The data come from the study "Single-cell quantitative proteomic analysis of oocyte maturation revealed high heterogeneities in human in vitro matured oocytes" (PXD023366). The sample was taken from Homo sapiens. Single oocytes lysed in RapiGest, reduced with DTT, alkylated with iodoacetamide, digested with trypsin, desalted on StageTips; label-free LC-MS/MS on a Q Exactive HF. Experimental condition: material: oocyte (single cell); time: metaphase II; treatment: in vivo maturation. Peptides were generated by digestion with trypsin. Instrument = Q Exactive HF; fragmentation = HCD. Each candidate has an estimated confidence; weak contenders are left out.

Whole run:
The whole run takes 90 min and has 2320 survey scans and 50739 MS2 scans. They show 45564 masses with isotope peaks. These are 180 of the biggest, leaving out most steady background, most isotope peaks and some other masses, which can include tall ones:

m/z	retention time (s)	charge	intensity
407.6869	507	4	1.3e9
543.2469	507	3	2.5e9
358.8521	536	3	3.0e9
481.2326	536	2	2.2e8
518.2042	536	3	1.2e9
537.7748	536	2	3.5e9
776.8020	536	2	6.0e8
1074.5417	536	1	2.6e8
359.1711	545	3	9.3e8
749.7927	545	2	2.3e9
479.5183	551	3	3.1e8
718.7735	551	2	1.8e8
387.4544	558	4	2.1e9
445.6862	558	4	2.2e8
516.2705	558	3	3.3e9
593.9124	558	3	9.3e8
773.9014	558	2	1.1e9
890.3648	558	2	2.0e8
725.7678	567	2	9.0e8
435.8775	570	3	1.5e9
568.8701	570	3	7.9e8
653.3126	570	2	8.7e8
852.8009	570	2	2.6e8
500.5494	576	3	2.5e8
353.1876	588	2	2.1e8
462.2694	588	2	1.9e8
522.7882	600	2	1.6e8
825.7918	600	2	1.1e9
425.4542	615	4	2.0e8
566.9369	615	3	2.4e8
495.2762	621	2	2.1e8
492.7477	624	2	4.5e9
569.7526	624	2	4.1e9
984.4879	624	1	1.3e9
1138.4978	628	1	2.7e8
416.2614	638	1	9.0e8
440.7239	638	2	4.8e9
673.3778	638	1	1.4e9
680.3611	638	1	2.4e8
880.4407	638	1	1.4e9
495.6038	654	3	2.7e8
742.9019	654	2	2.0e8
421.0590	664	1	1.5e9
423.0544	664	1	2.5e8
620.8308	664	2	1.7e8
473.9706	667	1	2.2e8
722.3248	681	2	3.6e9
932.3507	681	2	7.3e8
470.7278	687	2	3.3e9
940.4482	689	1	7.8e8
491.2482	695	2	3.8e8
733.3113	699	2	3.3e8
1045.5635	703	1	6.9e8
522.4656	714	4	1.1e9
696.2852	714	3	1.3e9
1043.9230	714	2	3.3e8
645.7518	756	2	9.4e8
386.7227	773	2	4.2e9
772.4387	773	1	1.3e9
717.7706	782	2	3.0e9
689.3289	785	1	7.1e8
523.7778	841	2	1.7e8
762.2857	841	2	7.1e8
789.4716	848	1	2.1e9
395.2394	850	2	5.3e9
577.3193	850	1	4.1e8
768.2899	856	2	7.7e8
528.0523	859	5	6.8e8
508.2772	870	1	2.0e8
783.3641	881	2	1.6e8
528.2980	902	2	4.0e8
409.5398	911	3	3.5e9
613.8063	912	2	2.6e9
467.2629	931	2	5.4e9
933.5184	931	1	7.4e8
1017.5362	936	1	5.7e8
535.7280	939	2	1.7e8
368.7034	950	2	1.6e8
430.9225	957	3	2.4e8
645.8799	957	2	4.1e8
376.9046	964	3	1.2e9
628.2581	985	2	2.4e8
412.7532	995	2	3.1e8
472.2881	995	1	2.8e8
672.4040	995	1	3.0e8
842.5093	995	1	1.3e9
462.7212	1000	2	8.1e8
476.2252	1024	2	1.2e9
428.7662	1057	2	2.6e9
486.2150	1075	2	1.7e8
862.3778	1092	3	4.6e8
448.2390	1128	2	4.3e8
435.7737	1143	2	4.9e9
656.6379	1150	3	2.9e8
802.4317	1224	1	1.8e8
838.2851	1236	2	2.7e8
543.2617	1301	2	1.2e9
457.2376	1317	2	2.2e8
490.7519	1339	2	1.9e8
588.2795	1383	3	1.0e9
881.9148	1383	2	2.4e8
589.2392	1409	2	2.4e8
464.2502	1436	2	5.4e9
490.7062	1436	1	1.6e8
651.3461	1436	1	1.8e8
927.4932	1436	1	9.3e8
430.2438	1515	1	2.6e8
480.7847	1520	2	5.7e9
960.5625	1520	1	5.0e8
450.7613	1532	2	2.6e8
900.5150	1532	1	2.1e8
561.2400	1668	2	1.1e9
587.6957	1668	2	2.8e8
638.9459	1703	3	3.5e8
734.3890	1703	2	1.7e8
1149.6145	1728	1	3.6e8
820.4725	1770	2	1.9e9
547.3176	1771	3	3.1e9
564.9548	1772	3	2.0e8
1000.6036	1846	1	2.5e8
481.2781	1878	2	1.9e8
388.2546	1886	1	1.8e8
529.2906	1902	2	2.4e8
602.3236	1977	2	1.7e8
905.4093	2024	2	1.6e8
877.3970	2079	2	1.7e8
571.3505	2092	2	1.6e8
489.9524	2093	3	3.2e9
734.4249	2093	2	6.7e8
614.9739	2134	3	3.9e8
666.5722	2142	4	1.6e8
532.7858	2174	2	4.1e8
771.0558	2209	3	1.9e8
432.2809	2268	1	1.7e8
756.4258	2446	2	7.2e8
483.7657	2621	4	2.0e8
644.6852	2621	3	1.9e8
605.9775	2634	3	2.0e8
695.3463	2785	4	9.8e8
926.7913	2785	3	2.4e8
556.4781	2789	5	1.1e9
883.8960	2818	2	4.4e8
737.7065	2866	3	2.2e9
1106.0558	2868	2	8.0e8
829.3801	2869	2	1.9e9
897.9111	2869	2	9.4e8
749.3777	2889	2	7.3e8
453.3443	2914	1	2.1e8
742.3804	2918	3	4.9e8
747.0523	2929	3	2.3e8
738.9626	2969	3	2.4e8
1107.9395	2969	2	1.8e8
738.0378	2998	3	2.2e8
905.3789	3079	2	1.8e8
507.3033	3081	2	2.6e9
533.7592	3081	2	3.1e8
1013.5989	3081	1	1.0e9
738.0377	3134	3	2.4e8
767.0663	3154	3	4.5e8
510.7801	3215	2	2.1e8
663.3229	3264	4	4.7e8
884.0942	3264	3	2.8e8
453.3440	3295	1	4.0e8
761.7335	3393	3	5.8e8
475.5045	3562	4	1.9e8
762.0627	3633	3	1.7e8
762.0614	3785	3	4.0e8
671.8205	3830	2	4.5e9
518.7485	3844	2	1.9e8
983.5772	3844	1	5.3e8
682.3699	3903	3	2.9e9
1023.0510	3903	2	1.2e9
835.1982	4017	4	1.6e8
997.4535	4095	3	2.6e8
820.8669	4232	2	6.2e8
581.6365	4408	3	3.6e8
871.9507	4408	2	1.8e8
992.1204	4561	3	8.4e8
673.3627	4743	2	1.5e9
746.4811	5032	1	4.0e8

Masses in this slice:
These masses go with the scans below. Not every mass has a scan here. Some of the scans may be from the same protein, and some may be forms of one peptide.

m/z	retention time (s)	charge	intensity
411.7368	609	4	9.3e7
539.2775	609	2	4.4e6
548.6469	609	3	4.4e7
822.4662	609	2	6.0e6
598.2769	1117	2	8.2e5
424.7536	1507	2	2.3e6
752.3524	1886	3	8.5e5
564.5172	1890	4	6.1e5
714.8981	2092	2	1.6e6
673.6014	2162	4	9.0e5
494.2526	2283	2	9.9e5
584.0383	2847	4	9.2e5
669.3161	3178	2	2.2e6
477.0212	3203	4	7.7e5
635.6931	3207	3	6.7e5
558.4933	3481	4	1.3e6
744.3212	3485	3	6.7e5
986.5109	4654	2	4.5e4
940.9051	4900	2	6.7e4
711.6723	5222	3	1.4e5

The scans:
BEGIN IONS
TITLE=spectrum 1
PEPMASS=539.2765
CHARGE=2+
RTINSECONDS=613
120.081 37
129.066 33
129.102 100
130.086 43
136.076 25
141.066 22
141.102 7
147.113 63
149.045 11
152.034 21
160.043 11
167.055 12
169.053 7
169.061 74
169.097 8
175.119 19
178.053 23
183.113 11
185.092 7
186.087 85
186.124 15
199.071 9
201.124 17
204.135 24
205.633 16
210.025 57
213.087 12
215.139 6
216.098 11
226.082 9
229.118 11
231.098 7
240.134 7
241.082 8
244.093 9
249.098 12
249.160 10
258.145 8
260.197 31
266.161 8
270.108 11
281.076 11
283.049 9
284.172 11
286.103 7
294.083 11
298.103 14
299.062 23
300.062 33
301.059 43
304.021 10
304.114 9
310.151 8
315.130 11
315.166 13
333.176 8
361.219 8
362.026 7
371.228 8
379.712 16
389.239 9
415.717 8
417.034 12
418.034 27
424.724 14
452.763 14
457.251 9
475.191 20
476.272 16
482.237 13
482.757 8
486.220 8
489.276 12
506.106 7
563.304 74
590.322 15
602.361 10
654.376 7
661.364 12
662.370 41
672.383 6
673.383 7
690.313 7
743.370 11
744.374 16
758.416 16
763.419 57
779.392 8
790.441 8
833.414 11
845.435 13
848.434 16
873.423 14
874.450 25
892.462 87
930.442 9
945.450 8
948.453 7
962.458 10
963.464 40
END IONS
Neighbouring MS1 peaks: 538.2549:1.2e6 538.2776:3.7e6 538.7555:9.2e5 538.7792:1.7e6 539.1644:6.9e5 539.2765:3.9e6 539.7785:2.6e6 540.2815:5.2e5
First choice: GQETVSSELK
Est. probability: 99%
Also possible: -
Protein: Growth/differentiation factor 9 (GDF9, O60383)
Peak annotations: 147.113 is y1+ | 260.197 is y2+ | 389.239 is y3+ | 476.272 is y4+ | 563.304 is y5+ | 662.370 is y6+ | 763.419 is y7+ | 892.462 is y8+ | 186.087 is b2+ | 315.130 is b3+ | 129.102 is y1-H2O+ | 130.086 is y1-NH3+ | 371.228 is y3-H2O+ | 874.450 is y8-H2O+ | 169.061 is b2-NH3+ | 298.103 is b3-NH3+ | 286.103 is SSE-H2O internal | 304.114 is SSE internal

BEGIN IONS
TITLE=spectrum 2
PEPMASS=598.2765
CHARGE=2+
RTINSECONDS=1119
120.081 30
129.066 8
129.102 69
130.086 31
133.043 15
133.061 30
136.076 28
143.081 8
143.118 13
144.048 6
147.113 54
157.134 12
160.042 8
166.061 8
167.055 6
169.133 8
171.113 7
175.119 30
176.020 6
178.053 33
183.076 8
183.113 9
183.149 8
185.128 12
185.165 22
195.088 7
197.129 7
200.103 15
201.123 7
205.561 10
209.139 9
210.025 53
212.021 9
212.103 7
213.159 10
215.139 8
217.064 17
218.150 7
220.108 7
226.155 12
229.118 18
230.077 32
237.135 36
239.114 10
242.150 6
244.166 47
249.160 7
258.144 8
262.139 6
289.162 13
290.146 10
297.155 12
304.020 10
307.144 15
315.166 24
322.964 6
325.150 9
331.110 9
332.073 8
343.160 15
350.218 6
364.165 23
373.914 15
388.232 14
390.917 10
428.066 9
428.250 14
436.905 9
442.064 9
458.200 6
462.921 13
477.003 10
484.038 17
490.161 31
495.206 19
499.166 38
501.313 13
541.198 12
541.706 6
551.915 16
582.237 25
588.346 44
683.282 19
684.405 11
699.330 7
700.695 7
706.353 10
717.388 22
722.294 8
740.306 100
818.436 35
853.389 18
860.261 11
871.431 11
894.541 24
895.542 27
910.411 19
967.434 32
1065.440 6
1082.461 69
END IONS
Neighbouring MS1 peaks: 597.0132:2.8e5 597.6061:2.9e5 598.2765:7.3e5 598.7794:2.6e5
First choice: LN(deam)GGLGTSMGC(cam)K
Est. probability: 99%
Also possible: -
Protein: UTP--glucose-1-phosphate uridylyltransferase (UGP2, Q16851)
Peak annotations: 147.113 is y1+ | 307.144 is y2+ | 364.165 is y3+ | 495.206 is y4+ | 582.237 is y5+ | 683.282 is y6+ | 740.306 is y7+ | 853.389 is y8+ | 910.411 is y9+ | 967.434 is y10+ | 1082.461 is y11+ | 229.118 is b2+ | 343.160 is b4+ | 129.102 is y1-H2O+ | 130.086 is y1-NH3+ | 722.294 is y7-H2O+ | 1065.440 is y11-NH3+ | 325.150 is b4-H2O+ | 201.123 is a2+ | 258.144 is a3+ | 315.166 is a4+ | 230.077 is N(deam)GG internal | 133.043 is immonium C(cam)

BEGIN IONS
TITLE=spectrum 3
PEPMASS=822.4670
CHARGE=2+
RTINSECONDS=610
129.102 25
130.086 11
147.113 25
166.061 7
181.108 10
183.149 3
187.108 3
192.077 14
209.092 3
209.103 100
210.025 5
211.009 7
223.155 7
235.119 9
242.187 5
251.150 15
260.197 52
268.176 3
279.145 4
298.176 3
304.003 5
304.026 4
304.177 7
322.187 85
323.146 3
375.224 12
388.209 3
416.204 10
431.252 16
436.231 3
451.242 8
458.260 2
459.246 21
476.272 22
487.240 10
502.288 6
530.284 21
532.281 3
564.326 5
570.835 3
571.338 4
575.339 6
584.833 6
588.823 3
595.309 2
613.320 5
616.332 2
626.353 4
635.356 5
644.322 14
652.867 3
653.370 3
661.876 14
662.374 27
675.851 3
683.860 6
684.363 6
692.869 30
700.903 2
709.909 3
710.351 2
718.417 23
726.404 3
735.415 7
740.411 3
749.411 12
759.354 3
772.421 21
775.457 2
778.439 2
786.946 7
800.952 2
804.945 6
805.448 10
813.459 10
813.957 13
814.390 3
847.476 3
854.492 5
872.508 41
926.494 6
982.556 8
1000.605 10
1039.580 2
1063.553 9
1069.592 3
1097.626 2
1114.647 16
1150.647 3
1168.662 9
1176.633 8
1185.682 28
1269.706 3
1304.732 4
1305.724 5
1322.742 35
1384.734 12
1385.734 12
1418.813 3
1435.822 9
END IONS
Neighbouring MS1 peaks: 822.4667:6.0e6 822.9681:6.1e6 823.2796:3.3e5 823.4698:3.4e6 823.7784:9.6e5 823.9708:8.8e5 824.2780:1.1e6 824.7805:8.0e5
First choice: AHLHANKPLSVTDLK
Est. probability: 99%
Also possible: -
Protein: NACHT, LRR and PYD domains-containing protein 7 (NLRP7, Q8WX94)
Peak annotations: 147.113 is y1+ | 260.197 is y2+ | 375.224 is y3+ | 476.272 is y4+ | 575.339 is y5+ | 662.374 is y6+ | 775.457 is y7+ | 872.508 is y8+ | 1000.605 is y9+ | 1114.647 is y10+ | 1185.682 is y11+ | 1322.742 is y12+ | 661.876 is y12++ | 1435.822 is y13+ | 718.417 is y13++ | 786.946 is y14++ | 209.103 is b2+ | 322.187 is b3+ | 459.246 is b4+ | 530.284 is b5+ | 644.322 is b6+ | 772.421 is b7+ | 982.556 is b9+ | 1069.592 is b10+ | 1168.662 is b11+ | 584.833 is b11++ | 1269.706 is b12+ | 635.356 is b12++ | 1384.734 is b13+ | 692.869 is b13++ | 749.411 is b14++ | 129.102 is y1-H2O+ | 130.086 is y1-NH3+ | 242.187 is y2-H2O+ | 458.260 is y4-H2O+ | 854.492 is y8-H2O+ | 1097.626 is y10-NH3+ | 1304.732 is y12-H2O+ | 1305.724 is y12-NH3+ | 652.867 is y12-H2O++ | 709.909 is y13-NH3++ | 778.439 is y14-NH3++ | 304.177 is b3-H2O+ | 1150.647 is b11-H2O+ | 626.353 is b12-H2O++ | 683.860 is b13-H2O++ | 684.363 is b13-NH3++ | 740.411 is b14-H2O++ | 181.108 is a2+ | 431.252 is a4+ | 502.288 is a5+ | 616.332 is a6+ | 813.459 is precursor-H2O++ | 813.957 is precursor-NH3++ | 187.108 is SV internal | 223.155 is HL-CO internal | 251.150 is HL internal | 298.176 is PLS internal | 323.146 is HAN internal | 388.209 is HLH internal | 436.231 is LHAN internal | 451.242 is HANK internal | 613.320 is PLSVTD internal | 653.370 is y12-H2O++ isotope | 1385.734 is b13+ isotope

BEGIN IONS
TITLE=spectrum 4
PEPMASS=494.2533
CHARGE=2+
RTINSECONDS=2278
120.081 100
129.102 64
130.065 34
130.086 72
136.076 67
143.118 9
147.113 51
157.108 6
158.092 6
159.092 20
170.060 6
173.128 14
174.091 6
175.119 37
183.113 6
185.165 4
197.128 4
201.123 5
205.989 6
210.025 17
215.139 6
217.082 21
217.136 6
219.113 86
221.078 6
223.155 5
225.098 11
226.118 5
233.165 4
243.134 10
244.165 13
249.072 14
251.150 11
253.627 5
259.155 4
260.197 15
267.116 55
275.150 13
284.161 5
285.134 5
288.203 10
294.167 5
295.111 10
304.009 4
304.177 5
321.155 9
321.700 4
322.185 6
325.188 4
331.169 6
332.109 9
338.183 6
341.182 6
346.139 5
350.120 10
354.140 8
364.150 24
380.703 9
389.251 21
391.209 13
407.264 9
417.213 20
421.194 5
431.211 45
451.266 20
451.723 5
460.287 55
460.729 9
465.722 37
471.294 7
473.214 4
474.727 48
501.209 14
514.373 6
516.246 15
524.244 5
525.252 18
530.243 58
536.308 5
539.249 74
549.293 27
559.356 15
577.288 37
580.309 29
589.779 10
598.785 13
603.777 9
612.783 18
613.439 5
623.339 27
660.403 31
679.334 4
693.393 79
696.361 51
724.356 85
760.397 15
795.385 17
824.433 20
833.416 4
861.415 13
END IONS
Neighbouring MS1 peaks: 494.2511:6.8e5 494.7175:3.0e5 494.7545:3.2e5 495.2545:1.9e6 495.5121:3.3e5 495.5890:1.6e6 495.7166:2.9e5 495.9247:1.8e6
First choice: YMLELYR
Est. probability: 99%
Also possible: -
Protein: Bone morphogenetic protein 15 (BMP15, O95972)
Peak annotations: 175.119 is y1+ | 338.183 is y2+ | 451.266 is y3+ | 580.309 is y4+ | 693.393 is y5+ | 824.433 is y6+ | 295.111 is b2+ | 157.108 is y1-H2O+ | 158.092 is y1-NH3+ | 321.155 is y2-NH3+ | 267.116 is a2+ | 136.076 is immonium Y

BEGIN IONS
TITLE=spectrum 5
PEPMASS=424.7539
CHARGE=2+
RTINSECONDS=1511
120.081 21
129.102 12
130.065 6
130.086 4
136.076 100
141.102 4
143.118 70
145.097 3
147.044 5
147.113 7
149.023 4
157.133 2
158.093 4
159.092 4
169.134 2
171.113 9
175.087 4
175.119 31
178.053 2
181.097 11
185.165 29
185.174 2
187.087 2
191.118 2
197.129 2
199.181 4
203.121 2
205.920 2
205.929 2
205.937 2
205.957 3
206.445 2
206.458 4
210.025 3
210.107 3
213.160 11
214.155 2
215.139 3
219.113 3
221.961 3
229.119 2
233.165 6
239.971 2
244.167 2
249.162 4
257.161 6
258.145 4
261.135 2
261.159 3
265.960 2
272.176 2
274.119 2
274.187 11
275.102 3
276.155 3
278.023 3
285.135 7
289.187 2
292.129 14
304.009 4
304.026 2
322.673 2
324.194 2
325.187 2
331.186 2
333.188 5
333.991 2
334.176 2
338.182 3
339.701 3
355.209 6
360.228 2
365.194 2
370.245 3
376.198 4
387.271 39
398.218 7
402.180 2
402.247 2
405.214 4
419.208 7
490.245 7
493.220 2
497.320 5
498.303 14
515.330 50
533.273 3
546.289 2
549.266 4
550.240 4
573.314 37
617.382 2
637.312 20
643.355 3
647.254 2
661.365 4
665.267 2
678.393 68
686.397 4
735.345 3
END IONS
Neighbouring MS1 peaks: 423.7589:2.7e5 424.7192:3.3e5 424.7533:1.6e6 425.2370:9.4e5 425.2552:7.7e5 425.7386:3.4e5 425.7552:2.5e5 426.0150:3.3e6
First choice: GLYQLVR
Est. probability: 98%
Also possible: -
Protein: Bone morphogenetic protein 15 (BMP15, O95972)
Peak annotations: 175.119 is y1+ | 274.187 is y2+ | 387.271 is y3+ | 515.330 is y4+ | 678.393 is y5+ | 339.701 is y5++ | 171.113 is b2+ | 334.176 is b3+ | 158.093 is y1-NH3+ | 257.161 is y2-NH3+ | 370.245 is y3-NH3+ | 497.320 is y4-H2O+ | 498.303 is y4-NH3+ | 661.365 is y5-NH3+ | 331.186 is y5-NH3++ | 143.118 is a2+ | 185.165 is LV-CO internal | 213.160 is LV internal | 292.129 is YQ internal | 405.214 is LYQ internal | 136.076 is immonium Y

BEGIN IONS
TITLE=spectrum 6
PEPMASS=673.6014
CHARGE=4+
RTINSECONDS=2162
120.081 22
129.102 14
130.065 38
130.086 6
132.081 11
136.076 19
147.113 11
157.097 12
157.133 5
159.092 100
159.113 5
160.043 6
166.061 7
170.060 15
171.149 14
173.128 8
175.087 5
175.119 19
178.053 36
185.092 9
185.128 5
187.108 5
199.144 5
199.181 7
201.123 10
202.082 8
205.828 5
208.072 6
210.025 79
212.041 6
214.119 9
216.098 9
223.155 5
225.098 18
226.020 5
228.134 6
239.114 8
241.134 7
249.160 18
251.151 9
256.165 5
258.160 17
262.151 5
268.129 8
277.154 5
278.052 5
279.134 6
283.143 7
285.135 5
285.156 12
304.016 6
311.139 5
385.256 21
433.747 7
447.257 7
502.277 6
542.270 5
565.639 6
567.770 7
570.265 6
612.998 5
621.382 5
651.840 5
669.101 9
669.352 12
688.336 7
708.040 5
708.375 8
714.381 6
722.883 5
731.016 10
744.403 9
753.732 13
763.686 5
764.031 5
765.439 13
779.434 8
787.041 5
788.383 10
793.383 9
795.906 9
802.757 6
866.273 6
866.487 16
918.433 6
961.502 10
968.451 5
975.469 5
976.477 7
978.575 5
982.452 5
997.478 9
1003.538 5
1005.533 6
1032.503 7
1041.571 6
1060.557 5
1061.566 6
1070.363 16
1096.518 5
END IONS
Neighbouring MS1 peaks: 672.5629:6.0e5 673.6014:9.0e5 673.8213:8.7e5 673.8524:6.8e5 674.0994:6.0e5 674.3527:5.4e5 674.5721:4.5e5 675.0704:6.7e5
First choice: SPTFHLGDAAHLQAEIHTGSHVPLR
Est. probability: 99%
Also possible: -
Protein: Zona pellucida sperm-binding protein 3 (ZP3, P21754)
Peak annotations: 175.119 is y1+ | 385.256 is y3+ | 621.382 is y5+ | 765.439 is y7+ | 866.487 is y8+ | 433.747 is y8++ | 1003.538 is y9+ | 502.277 is y9++ | 722.883 is y13++ | 779.434 is y14++ | 565.639 is y15+++ | 612.998 is y17+++ | 1061.566 is y20++ | 708.040 is y20+++ | 753.732 is y21+++ | 802.757 is y22+++ | 651.840 is y24++++ | 185.092 is b2+ | 570.265 is b5+ | 997.478 is b10+ | 567.770 is b11++ | 688.336 is b13++ | 788.383 is b15++ | 714.381 is y13-NH3++ | 268.129 is b3-H2O+ | 157.097 is a2+ | 542.270 is a5+ | 669.101 is precursor-H2O++++ | 669.352 is precursor-NH3++++ | 120.081 is immonium F | 708.375 is y20+++ isotope

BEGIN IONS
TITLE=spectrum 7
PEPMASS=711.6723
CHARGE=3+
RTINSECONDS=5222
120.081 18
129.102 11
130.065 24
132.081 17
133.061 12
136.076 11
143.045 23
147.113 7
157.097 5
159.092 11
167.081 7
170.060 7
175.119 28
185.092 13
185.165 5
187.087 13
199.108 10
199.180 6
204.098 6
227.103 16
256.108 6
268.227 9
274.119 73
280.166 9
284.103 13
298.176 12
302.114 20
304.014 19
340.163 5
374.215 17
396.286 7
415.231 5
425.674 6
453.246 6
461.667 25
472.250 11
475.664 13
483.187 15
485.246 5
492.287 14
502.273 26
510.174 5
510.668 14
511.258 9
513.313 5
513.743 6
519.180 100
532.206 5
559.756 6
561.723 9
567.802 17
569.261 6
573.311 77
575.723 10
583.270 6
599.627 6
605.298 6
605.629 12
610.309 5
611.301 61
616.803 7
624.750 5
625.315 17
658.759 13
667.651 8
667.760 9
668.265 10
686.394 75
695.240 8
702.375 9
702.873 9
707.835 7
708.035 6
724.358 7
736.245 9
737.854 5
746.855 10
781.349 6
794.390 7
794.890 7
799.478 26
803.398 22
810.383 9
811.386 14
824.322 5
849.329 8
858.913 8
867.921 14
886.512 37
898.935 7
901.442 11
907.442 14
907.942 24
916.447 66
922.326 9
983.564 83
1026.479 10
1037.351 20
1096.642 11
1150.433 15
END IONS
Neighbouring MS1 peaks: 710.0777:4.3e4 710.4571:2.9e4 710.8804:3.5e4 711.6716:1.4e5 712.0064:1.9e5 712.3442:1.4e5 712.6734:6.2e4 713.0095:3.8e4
First choice: DWPELQDDIPSILAQAQR with a potassium ion in place of a proton (+37.956 Da) (unlocalised)
Est. probability: 90%
Also possible: -
Protein: NACHT, LRR and PYD domains-containing protein 7 (NLRP7, Q8WX94)
Peak annotations: 175.119 is y1+ | 374.215 is y3+ | 502.273 is y4+ | 573.311 is y5+ | 686.394 is y6+ | 799.478 is y7+ | 886.512 is y8+ | 983.564 is y9+ | 492.287 is y9++ | 1096.642 is y10+ | 746.855 is y13++ | 803.398 is y14++ | 867.921 is y15++ | 916.447 is y16++ | 611.301 is y16+++ | 302.114 is b2+ | 922.326 is b7+ | 1037.351 is b8+ | 1150.433 is b9+ | 485.246 is y4-NH3+ | 737.854 is y13-H2O++ | 794.390 is y14-H2O++ | 794.890 is y14-NH3++ | 858.913 is y15-H2O++ | 907.442 is y16-H2O++ | 907.942 is y16-NH3++ | 284.103 is b2-H2O+ | 274.119 is a2+ | 157.097 is PS-CO internal | 167.081 is PS-H2O internal | 185.092 is PS internal | 199.108 is PE-CO internal | 227.103 is PE internal | 280.166 is IPS-H2O internal | 298.176 is IPS internal | 159.092 is immonium W

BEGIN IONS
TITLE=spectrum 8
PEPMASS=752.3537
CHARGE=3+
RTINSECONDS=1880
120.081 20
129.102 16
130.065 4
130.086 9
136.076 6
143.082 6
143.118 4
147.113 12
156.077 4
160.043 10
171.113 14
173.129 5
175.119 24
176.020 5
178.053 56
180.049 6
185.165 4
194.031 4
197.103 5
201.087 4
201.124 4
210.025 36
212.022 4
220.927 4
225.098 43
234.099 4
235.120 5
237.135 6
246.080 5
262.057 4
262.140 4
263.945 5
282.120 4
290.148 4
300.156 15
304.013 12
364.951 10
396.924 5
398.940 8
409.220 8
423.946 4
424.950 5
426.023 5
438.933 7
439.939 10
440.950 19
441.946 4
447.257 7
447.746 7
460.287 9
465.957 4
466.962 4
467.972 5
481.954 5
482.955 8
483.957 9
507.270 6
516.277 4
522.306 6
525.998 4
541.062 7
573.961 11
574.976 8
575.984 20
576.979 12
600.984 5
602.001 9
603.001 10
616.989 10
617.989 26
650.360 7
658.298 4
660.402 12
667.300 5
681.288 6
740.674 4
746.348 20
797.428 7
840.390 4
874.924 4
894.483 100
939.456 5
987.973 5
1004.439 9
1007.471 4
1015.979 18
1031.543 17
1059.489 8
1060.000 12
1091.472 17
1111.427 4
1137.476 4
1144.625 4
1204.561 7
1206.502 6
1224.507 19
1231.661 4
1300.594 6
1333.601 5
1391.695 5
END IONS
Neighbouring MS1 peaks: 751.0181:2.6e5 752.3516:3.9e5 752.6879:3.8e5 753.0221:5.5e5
First choice: HSGPENNQC(cam)SLHPFQISFR
Est. probability: 99%
Also possible: -
Protein: Bone morphogenetic protein 15 (BMP15, O95972)
Peak annotations: 175.119 is y1+ | 409.220 is y3+ | 522.306 is y4+ | 650.360 is y5+ | 797.428 is y6+ | 894.483 is y7+ | 447.746 is y7++ | 1031.543 is y8+ | 516.277 is y8++ | 1144.625 is y9+ | 1231.661 is y10+ | 1391.695 is y11+ | 1015.979 is y17++ | 1059.489 is y18++ | 225.098 is b2+ | 282.120 is b3+ | 1111.427 is b10+ | 1224.507 is b11+ | 681.288 is b12++ | 507.270 is y8-H2O++ | 1007.471 is y17-NH3++ | 1206.502 is b11-H2O+ | 197.103 is a2+ | 746.348 is precursor-H2O+++ | 120.081 is immonium F | 1060.000 is y18++ isotope

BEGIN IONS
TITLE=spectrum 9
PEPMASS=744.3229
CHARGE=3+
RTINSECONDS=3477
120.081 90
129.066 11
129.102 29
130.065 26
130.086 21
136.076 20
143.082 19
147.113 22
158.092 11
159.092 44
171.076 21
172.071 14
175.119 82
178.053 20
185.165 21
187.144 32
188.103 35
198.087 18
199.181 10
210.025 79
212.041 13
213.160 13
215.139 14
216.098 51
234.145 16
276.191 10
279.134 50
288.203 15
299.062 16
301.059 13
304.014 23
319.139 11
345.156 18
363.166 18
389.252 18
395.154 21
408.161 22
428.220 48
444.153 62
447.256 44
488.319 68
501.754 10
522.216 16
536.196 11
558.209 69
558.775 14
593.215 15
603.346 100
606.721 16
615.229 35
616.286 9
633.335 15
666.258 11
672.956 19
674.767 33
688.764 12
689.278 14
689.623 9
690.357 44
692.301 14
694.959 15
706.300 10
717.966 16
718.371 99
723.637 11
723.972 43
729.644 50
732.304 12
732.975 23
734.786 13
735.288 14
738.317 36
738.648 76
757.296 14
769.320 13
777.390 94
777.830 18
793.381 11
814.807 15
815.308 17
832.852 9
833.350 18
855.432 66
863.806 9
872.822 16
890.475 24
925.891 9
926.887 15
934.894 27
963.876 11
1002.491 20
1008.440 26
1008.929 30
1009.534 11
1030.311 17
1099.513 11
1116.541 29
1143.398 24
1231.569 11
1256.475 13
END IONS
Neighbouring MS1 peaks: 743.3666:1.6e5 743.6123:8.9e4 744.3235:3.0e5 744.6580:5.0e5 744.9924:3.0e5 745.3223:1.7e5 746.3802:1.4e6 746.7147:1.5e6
First choice: NTFWQGDIDNFHDDVTLR with a calcium ion in place of two protons (+37.947 Da) (unlocalised)
Est. probability: 90%
Also possible: -
Protein: NACHT, LRR and PYD domains-containing protein 7 (NLRP7, Q8WX94)
Peak annotations: 175.119 is y1+ | 288.203 is y2+ | 389.252 is y3+ | 488.319 is y4+ | 603.346 is y5+ | 718.371 is y6+ | 855.432 is y7+ | 428.220 is y7++ | 1002.491 is y8+ | 501.754 is y8++ | 1116.541 is y9+ | 558.775 is y9++ | 1231.569 is y10+ | 616.286 is y10++ | 777.830 is y13++ | 934.894 is y15++ | 1008.440 is y16++ | 216.098 is b2+ | 363.166 is b3+ | 757.296 is b12++ | 814.807 is b13++ | 158.092 is y1-NH3+ | 1099.513 is y9-NH3+ | 769.320 is y13-NH3++ | 832.852 is y14-H2O++ | 833.350 is y14-NH3++ | 925.891 is y15-H2O++ | 198.087 is b2-H2O+ | 345.156 is b3-H2O+ | 863.806 is b14-NH3++ | 188.103 is a2+ | 738.317 is precursor-H2O+++ | 738.648 is precursor-NH3+++ | 187.144 is TL-CO internal | 215.139 is TL internal | 120.081 is immonium F | 159.092 is immonium W | 815.308 is b13++ isotope

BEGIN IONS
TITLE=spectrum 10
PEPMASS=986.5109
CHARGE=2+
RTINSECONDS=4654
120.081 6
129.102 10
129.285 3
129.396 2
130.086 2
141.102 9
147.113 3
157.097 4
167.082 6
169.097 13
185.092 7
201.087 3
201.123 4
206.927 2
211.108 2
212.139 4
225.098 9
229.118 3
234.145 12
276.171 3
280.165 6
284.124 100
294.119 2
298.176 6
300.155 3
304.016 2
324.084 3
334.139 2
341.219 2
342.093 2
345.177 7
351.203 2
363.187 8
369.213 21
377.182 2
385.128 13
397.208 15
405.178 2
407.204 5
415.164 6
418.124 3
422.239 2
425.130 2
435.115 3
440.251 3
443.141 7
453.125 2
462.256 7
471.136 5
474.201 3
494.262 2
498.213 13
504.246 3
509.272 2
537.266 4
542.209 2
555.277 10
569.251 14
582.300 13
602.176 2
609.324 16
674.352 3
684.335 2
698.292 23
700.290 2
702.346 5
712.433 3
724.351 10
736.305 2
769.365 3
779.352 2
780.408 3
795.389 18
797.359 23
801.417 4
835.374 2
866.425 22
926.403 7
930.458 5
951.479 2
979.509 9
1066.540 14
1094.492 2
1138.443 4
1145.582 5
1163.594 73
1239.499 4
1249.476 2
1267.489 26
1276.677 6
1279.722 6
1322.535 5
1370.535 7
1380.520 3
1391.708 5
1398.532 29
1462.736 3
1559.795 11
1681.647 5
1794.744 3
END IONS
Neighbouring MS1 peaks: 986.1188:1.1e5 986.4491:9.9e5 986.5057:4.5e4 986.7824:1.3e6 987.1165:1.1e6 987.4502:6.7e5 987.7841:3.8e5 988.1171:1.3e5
First choice: unidentified

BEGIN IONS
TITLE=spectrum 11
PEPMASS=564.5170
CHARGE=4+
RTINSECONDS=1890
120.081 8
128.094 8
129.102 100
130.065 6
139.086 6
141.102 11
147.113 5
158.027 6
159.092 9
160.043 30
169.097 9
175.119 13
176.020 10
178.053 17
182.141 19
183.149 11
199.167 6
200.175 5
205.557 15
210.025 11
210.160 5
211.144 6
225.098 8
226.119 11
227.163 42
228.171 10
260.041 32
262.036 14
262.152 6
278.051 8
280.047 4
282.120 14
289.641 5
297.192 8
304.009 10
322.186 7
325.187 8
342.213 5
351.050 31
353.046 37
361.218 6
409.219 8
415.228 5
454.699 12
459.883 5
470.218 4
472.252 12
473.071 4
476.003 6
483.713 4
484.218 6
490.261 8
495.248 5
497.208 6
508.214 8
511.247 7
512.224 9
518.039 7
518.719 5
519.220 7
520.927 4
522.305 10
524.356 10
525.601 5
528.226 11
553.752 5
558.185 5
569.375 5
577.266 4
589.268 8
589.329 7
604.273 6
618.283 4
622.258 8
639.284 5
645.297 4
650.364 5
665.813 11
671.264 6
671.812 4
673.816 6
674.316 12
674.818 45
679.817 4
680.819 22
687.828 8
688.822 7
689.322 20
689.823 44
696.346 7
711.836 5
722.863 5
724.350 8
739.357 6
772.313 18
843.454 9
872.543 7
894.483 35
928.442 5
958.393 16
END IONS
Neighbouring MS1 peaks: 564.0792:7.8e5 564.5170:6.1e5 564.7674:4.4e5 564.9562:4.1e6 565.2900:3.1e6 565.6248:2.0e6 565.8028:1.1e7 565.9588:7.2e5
The same neutral mass as scan 8, at another charge and at about the same time. Recurring here: scan 8's b2+, b3+, y1+, y3+, y4+, y5+ and y7+.
First choice: HSGPENNQC(cam)SLHPFQISFR
Est. probability: 90%
Also possible: -
Protein: Bone morphogenetic protein 15 (BMP15, O95972)
Peak annotations: 175.119 is y1+ | 322.186 is y2+ | 409.219 is y3+ | 522.305 is y4+ | 650.364 is y5+ | 894.483 is y7+ | 696.346 is y11++ | 225.098 is b2+ | 282.120 is b3+ | 508.214 is b5+ | 622.258 is b6+ | 645.297 is b17+++ | 687.828 is y11-NH3++ | 120.081 is immonium F

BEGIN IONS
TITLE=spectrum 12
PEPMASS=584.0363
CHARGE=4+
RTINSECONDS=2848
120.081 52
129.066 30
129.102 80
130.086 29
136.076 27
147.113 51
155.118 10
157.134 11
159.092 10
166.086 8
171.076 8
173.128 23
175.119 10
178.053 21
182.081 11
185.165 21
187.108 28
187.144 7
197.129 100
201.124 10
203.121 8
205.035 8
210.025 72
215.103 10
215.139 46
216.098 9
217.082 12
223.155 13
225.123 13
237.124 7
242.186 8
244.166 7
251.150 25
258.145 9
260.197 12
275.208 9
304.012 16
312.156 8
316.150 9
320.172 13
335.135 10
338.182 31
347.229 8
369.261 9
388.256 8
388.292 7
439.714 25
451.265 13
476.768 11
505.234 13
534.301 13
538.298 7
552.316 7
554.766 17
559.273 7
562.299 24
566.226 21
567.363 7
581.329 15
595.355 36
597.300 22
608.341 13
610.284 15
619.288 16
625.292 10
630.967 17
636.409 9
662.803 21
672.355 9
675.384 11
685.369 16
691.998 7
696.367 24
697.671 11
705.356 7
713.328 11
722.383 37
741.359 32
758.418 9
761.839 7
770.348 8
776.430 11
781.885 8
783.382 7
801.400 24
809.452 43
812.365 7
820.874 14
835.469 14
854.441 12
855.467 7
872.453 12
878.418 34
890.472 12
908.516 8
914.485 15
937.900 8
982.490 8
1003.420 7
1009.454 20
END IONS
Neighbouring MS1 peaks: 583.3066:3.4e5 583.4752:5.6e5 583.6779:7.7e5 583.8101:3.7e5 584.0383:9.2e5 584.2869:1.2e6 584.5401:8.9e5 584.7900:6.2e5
First choice: EISIHLTNTSEVMHC(cam)SFSLK
Est. probability: 99%
Also possible: -
Protein: NACHT, LRR and PYD domains-containing protein 7 (NLRP7, Q8WX94)
Peak annotations: 147.113 is y1+ | 260.197 is y2+ | 347.229 is y3+ | 581.329 is y5+ | 741.359 is y6+ | 878.418 is y7+ | 439.714 is y7++ | 1009.454 is y8+ | 505.234 is y8++ | 554.766 is y9++ | 619.288 is y10++ | 662.803 is y11++ | 713.328 is y12++ | 770.348 is y13++ | 820.874 is y14++ | 630.967 is y16+++ | 697.671 is y18+++ | 129.102 is y1-H2O+ | 130.086 is y1-NH3+ | 242.186 is y2-H2O+ | 610.284 is y10-H2O++ | 761.839 is y13-NH3++ | 812.365 is y14-NH3++ | 225.123 is b2-H2O+ | 312.156 is b3-H2O+ | 562.299 is b5-H2O+ | 675.384 is b6-H2O+ | 776.430 is b7-H2O+ | 890.472 is b8-H2O+ | 215.139 is a2+ | 316.150 is SEV internal | 320.172 is SIH-H2O internal | 338.182 is SIH internal | 451.265 is ISIH internal | 120.081 is immonium F
Likely co-fragmented peptide: TKEEALELINGYIQK, 3+, precursor 583.65. Ions: 388.256 is y3+ | 559.273 is b5+ | 608.341 is y5+ | 672.355 is b6+ | 722.383 is y6+ | 801.400 is b7+ | 835.469 is y7+ | 914.485 is b8+

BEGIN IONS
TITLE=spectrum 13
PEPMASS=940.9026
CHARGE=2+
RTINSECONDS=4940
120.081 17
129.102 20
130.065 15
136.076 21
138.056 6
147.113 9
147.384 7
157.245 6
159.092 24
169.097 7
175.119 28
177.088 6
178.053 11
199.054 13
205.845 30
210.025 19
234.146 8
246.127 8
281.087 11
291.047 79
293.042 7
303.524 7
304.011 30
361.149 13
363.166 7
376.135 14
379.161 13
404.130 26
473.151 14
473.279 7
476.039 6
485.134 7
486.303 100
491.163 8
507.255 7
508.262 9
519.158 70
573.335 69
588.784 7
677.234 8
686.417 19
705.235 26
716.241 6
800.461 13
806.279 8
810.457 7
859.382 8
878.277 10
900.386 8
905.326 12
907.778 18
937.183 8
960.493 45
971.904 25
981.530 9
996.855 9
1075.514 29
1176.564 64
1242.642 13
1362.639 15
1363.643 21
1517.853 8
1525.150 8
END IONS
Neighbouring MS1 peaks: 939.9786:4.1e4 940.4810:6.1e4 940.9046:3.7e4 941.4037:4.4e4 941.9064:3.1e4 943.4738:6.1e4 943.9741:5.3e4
First choice: C(pyrocam)M(ox)LDWTDC(cam)NLSPTLR
Est. probability: 90%
Also possible: -
Protein: NACHT, LRR and PYD domains-containing protein 7 (NLRP7, Q8WX94)
Peak annotations: 175.119 is y1+ | 486.303 is y4+ | 573.335 is y5+ | 686.417 is y6+ | 800.461 is y7+ | 960.493 is y8+ | 1075.514 is y9+ | 1176.564 is y10+ | 588.784 is y10++ | 1362.639 is y11+ | 291.047 is b2+ | 404.130 is b3+ | 519.158 is b4+ | 705.235 is b5+ | 806.279 is b6+ | 376.135 is a3+ | 491.163 is a4+ | 159.092 is immonium W | 1363.643 is y11+ isotope

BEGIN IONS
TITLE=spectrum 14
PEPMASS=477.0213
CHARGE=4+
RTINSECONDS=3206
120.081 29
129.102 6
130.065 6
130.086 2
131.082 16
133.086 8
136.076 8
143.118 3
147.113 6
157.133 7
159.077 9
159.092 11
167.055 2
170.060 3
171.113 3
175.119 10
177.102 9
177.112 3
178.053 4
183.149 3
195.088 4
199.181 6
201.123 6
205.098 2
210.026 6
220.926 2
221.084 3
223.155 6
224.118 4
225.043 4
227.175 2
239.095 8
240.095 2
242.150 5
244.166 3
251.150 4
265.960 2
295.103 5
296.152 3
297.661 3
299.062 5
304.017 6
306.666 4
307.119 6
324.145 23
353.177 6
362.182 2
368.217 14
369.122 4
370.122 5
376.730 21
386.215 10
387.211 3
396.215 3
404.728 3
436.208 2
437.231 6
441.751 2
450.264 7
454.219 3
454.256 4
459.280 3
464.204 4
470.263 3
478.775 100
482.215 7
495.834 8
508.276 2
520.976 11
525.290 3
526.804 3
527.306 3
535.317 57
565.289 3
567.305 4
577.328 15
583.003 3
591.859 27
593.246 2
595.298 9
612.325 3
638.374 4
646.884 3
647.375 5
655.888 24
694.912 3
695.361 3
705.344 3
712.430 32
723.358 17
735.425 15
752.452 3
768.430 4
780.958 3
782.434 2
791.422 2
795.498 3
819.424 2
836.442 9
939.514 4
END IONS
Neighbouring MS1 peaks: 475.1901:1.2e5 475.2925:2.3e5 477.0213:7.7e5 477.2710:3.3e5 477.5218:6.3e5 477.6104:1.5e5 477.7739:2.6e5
First choice: GTWHIQILGFPLRPNR
Est. probability: 99%
Also possible: -
Protein: Bone morphogenetic protein 15 (BMP15, O95972)
Peak annotations: 175.119 is y1+ | 386.215 is y3+ | 752.452 is y6+ | 376.730 is y6++ | 450.264 is y7++ | 478.775 is y8++ | 535.317 is y9++ | 591.859 is y10++ | 655.888 is y11++ | 712.430 is y12++ | 780.958 is y13++ | 520.976 is y13+++ | 583.003 is y14+++ | 159.077 is b2+ | 482.215 is b4+ | 595.298 is b5+ | 723.358 is b6+ | 362.182 is b6++ | 836.442 is b7+ | 525.290 is y4-NH3+ | 638.374 is y5-NH3+ | 735.425 is y6-NH3+ | 368.217 is y6-NH3++ | 441.751 is y7-NH3++ | 939.514 is y8-NH3+ | 470.263 is y8-NH3++ | 526.804 is y9-NH3++ | 647.375 is y11-NH3++ | 464.204 is b4-H2O+ | 705.344 is b6-H2O+ | 353.177 is b6-H2O++ | 131.082 is a2+ | 454.219 is a4+ | 567.305 is a5+ | 695.361 is a6+ | 143.118 is LG-CO internal | 171.113 is LG internal | 177.102 is GF-CO internal | 199.181 is IL-CO internal | 205.098 is GF internal | 223.155 is HI-CO internal | 227.175 is IL internal | 242.150 is IQ internal | 251.150 is HI internal | 296.152 is WH-CO internal | 324.145 is WH internal | 437.231 is WHI internal | 565.289 is WHIQ internal | 120.081 is immonium F | 159.092 is immonium W | 527.306 is y9-NH3++ isotope

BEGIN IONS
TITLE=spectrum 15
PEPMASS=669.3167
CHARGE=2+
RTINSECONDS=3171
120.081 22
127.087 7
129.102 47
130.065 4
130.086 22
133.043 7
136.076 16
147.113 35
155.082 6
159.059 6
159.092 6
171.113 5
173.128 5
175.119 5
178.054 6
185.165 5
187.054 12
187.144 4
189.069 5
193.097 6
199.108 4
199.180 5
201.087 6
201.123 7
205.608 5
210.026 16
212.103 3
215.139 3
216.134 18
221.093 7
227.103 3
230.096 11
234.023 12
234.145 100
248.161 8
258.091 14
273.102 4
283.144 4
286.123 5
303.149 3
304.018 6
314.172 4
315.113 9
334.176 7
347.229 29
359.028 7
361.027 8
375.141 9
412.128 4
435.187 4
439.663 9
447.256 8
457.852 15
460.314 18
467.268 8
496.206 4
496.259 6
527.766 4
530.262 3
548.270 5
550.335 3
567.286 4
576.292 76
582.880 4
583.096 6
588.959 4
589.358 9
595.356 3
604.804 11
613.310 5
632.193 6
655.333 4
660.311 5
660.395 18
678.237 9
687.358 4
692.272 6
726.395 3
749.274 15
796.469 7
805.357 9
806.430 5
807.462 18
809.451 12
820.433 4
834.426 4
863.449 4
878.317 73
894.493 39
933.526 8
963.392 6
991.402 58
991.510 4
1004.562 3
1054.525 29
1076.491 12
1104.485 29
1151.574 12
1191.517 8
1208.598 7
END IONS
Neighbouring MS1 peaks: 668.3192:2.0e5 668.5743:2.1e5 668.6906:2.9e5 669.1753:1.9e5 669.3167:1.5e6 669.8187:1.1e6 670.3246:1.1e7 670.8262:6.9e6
First choice: unknown

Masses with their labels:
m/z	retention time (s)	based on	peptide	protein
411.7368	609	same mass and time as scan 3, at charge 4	AHLHANKPLSVTDLK	NLRP7
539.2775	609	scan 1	GQETVSSELK	GDF9
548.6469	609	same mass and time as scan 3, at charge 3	AHLHANKPLSVTDLK	NLRP7
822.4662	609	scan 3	AHLHANKPLSVTDLK	NLRP7
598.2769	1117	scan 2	LN(deam)GGLGTSMGC(cam)K	UGP2
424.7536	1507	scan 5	GLYQLVR	BMP15
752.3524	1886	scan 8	HSGPENNQC(cam)SLHPFQISFR	BMP15
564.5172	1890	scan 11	HSGPENNQC(cam)SLHPFQISFR	BMP15
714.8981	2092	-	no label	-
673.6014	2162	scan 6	SPTFHLGDAAHLQAEIHTGSHVPLR	ZP3
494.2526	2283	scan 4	YMLELYR	BMP15
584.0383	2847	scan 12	EISIHLTNTSEVMHC(cam)SFSLK	NLRP7
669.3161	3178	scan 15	no label	-
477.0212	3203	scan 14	GTWHIQILGFPLRPNR	BMP15
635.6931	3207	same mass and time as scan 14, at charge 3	GTWHIQILGFPLRPNR	BMP15
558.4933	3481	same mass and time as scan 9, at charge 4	NTFWQGDIDNFHDDVTLR, carrying a calcium ion in place of two protons (+37.947 Da) at an undetermined site	NLRP7
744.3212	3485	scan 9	NTFWQGDIDNFHDDVTLR, carrying a calcium ion in place of two protons (+37.947 Da) at an undetermined site	NLRP7
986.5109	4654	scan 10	no label	-
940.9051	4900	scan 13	C(pyrocam)M(ox)LDWTDC(cam)NLSPTLR	NLRP7
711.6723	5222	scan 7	DWPELQDDIPSILAQAQR with a potassium ion in place of a proton (+37.956 Da); the site is not settled	NLRP7

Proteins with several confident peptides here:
- Scans 3, 7, 9, 12 and 13: 5 peptides of NACHT, LRR and PYD domains-containing protein 7 (NLRP7, Q8WX94). These scans cover residues 136-153, 191-205, 230-247, 555-569 and 593-612 of its 980 residues.
- Scans 4, 5, 8, 11 and 14: 4 peptides of Bone morphogenetic protein 15 (BMP15, O95972). These scans cover residues 69-75, 110-132 and 283-301 of its 392 residues.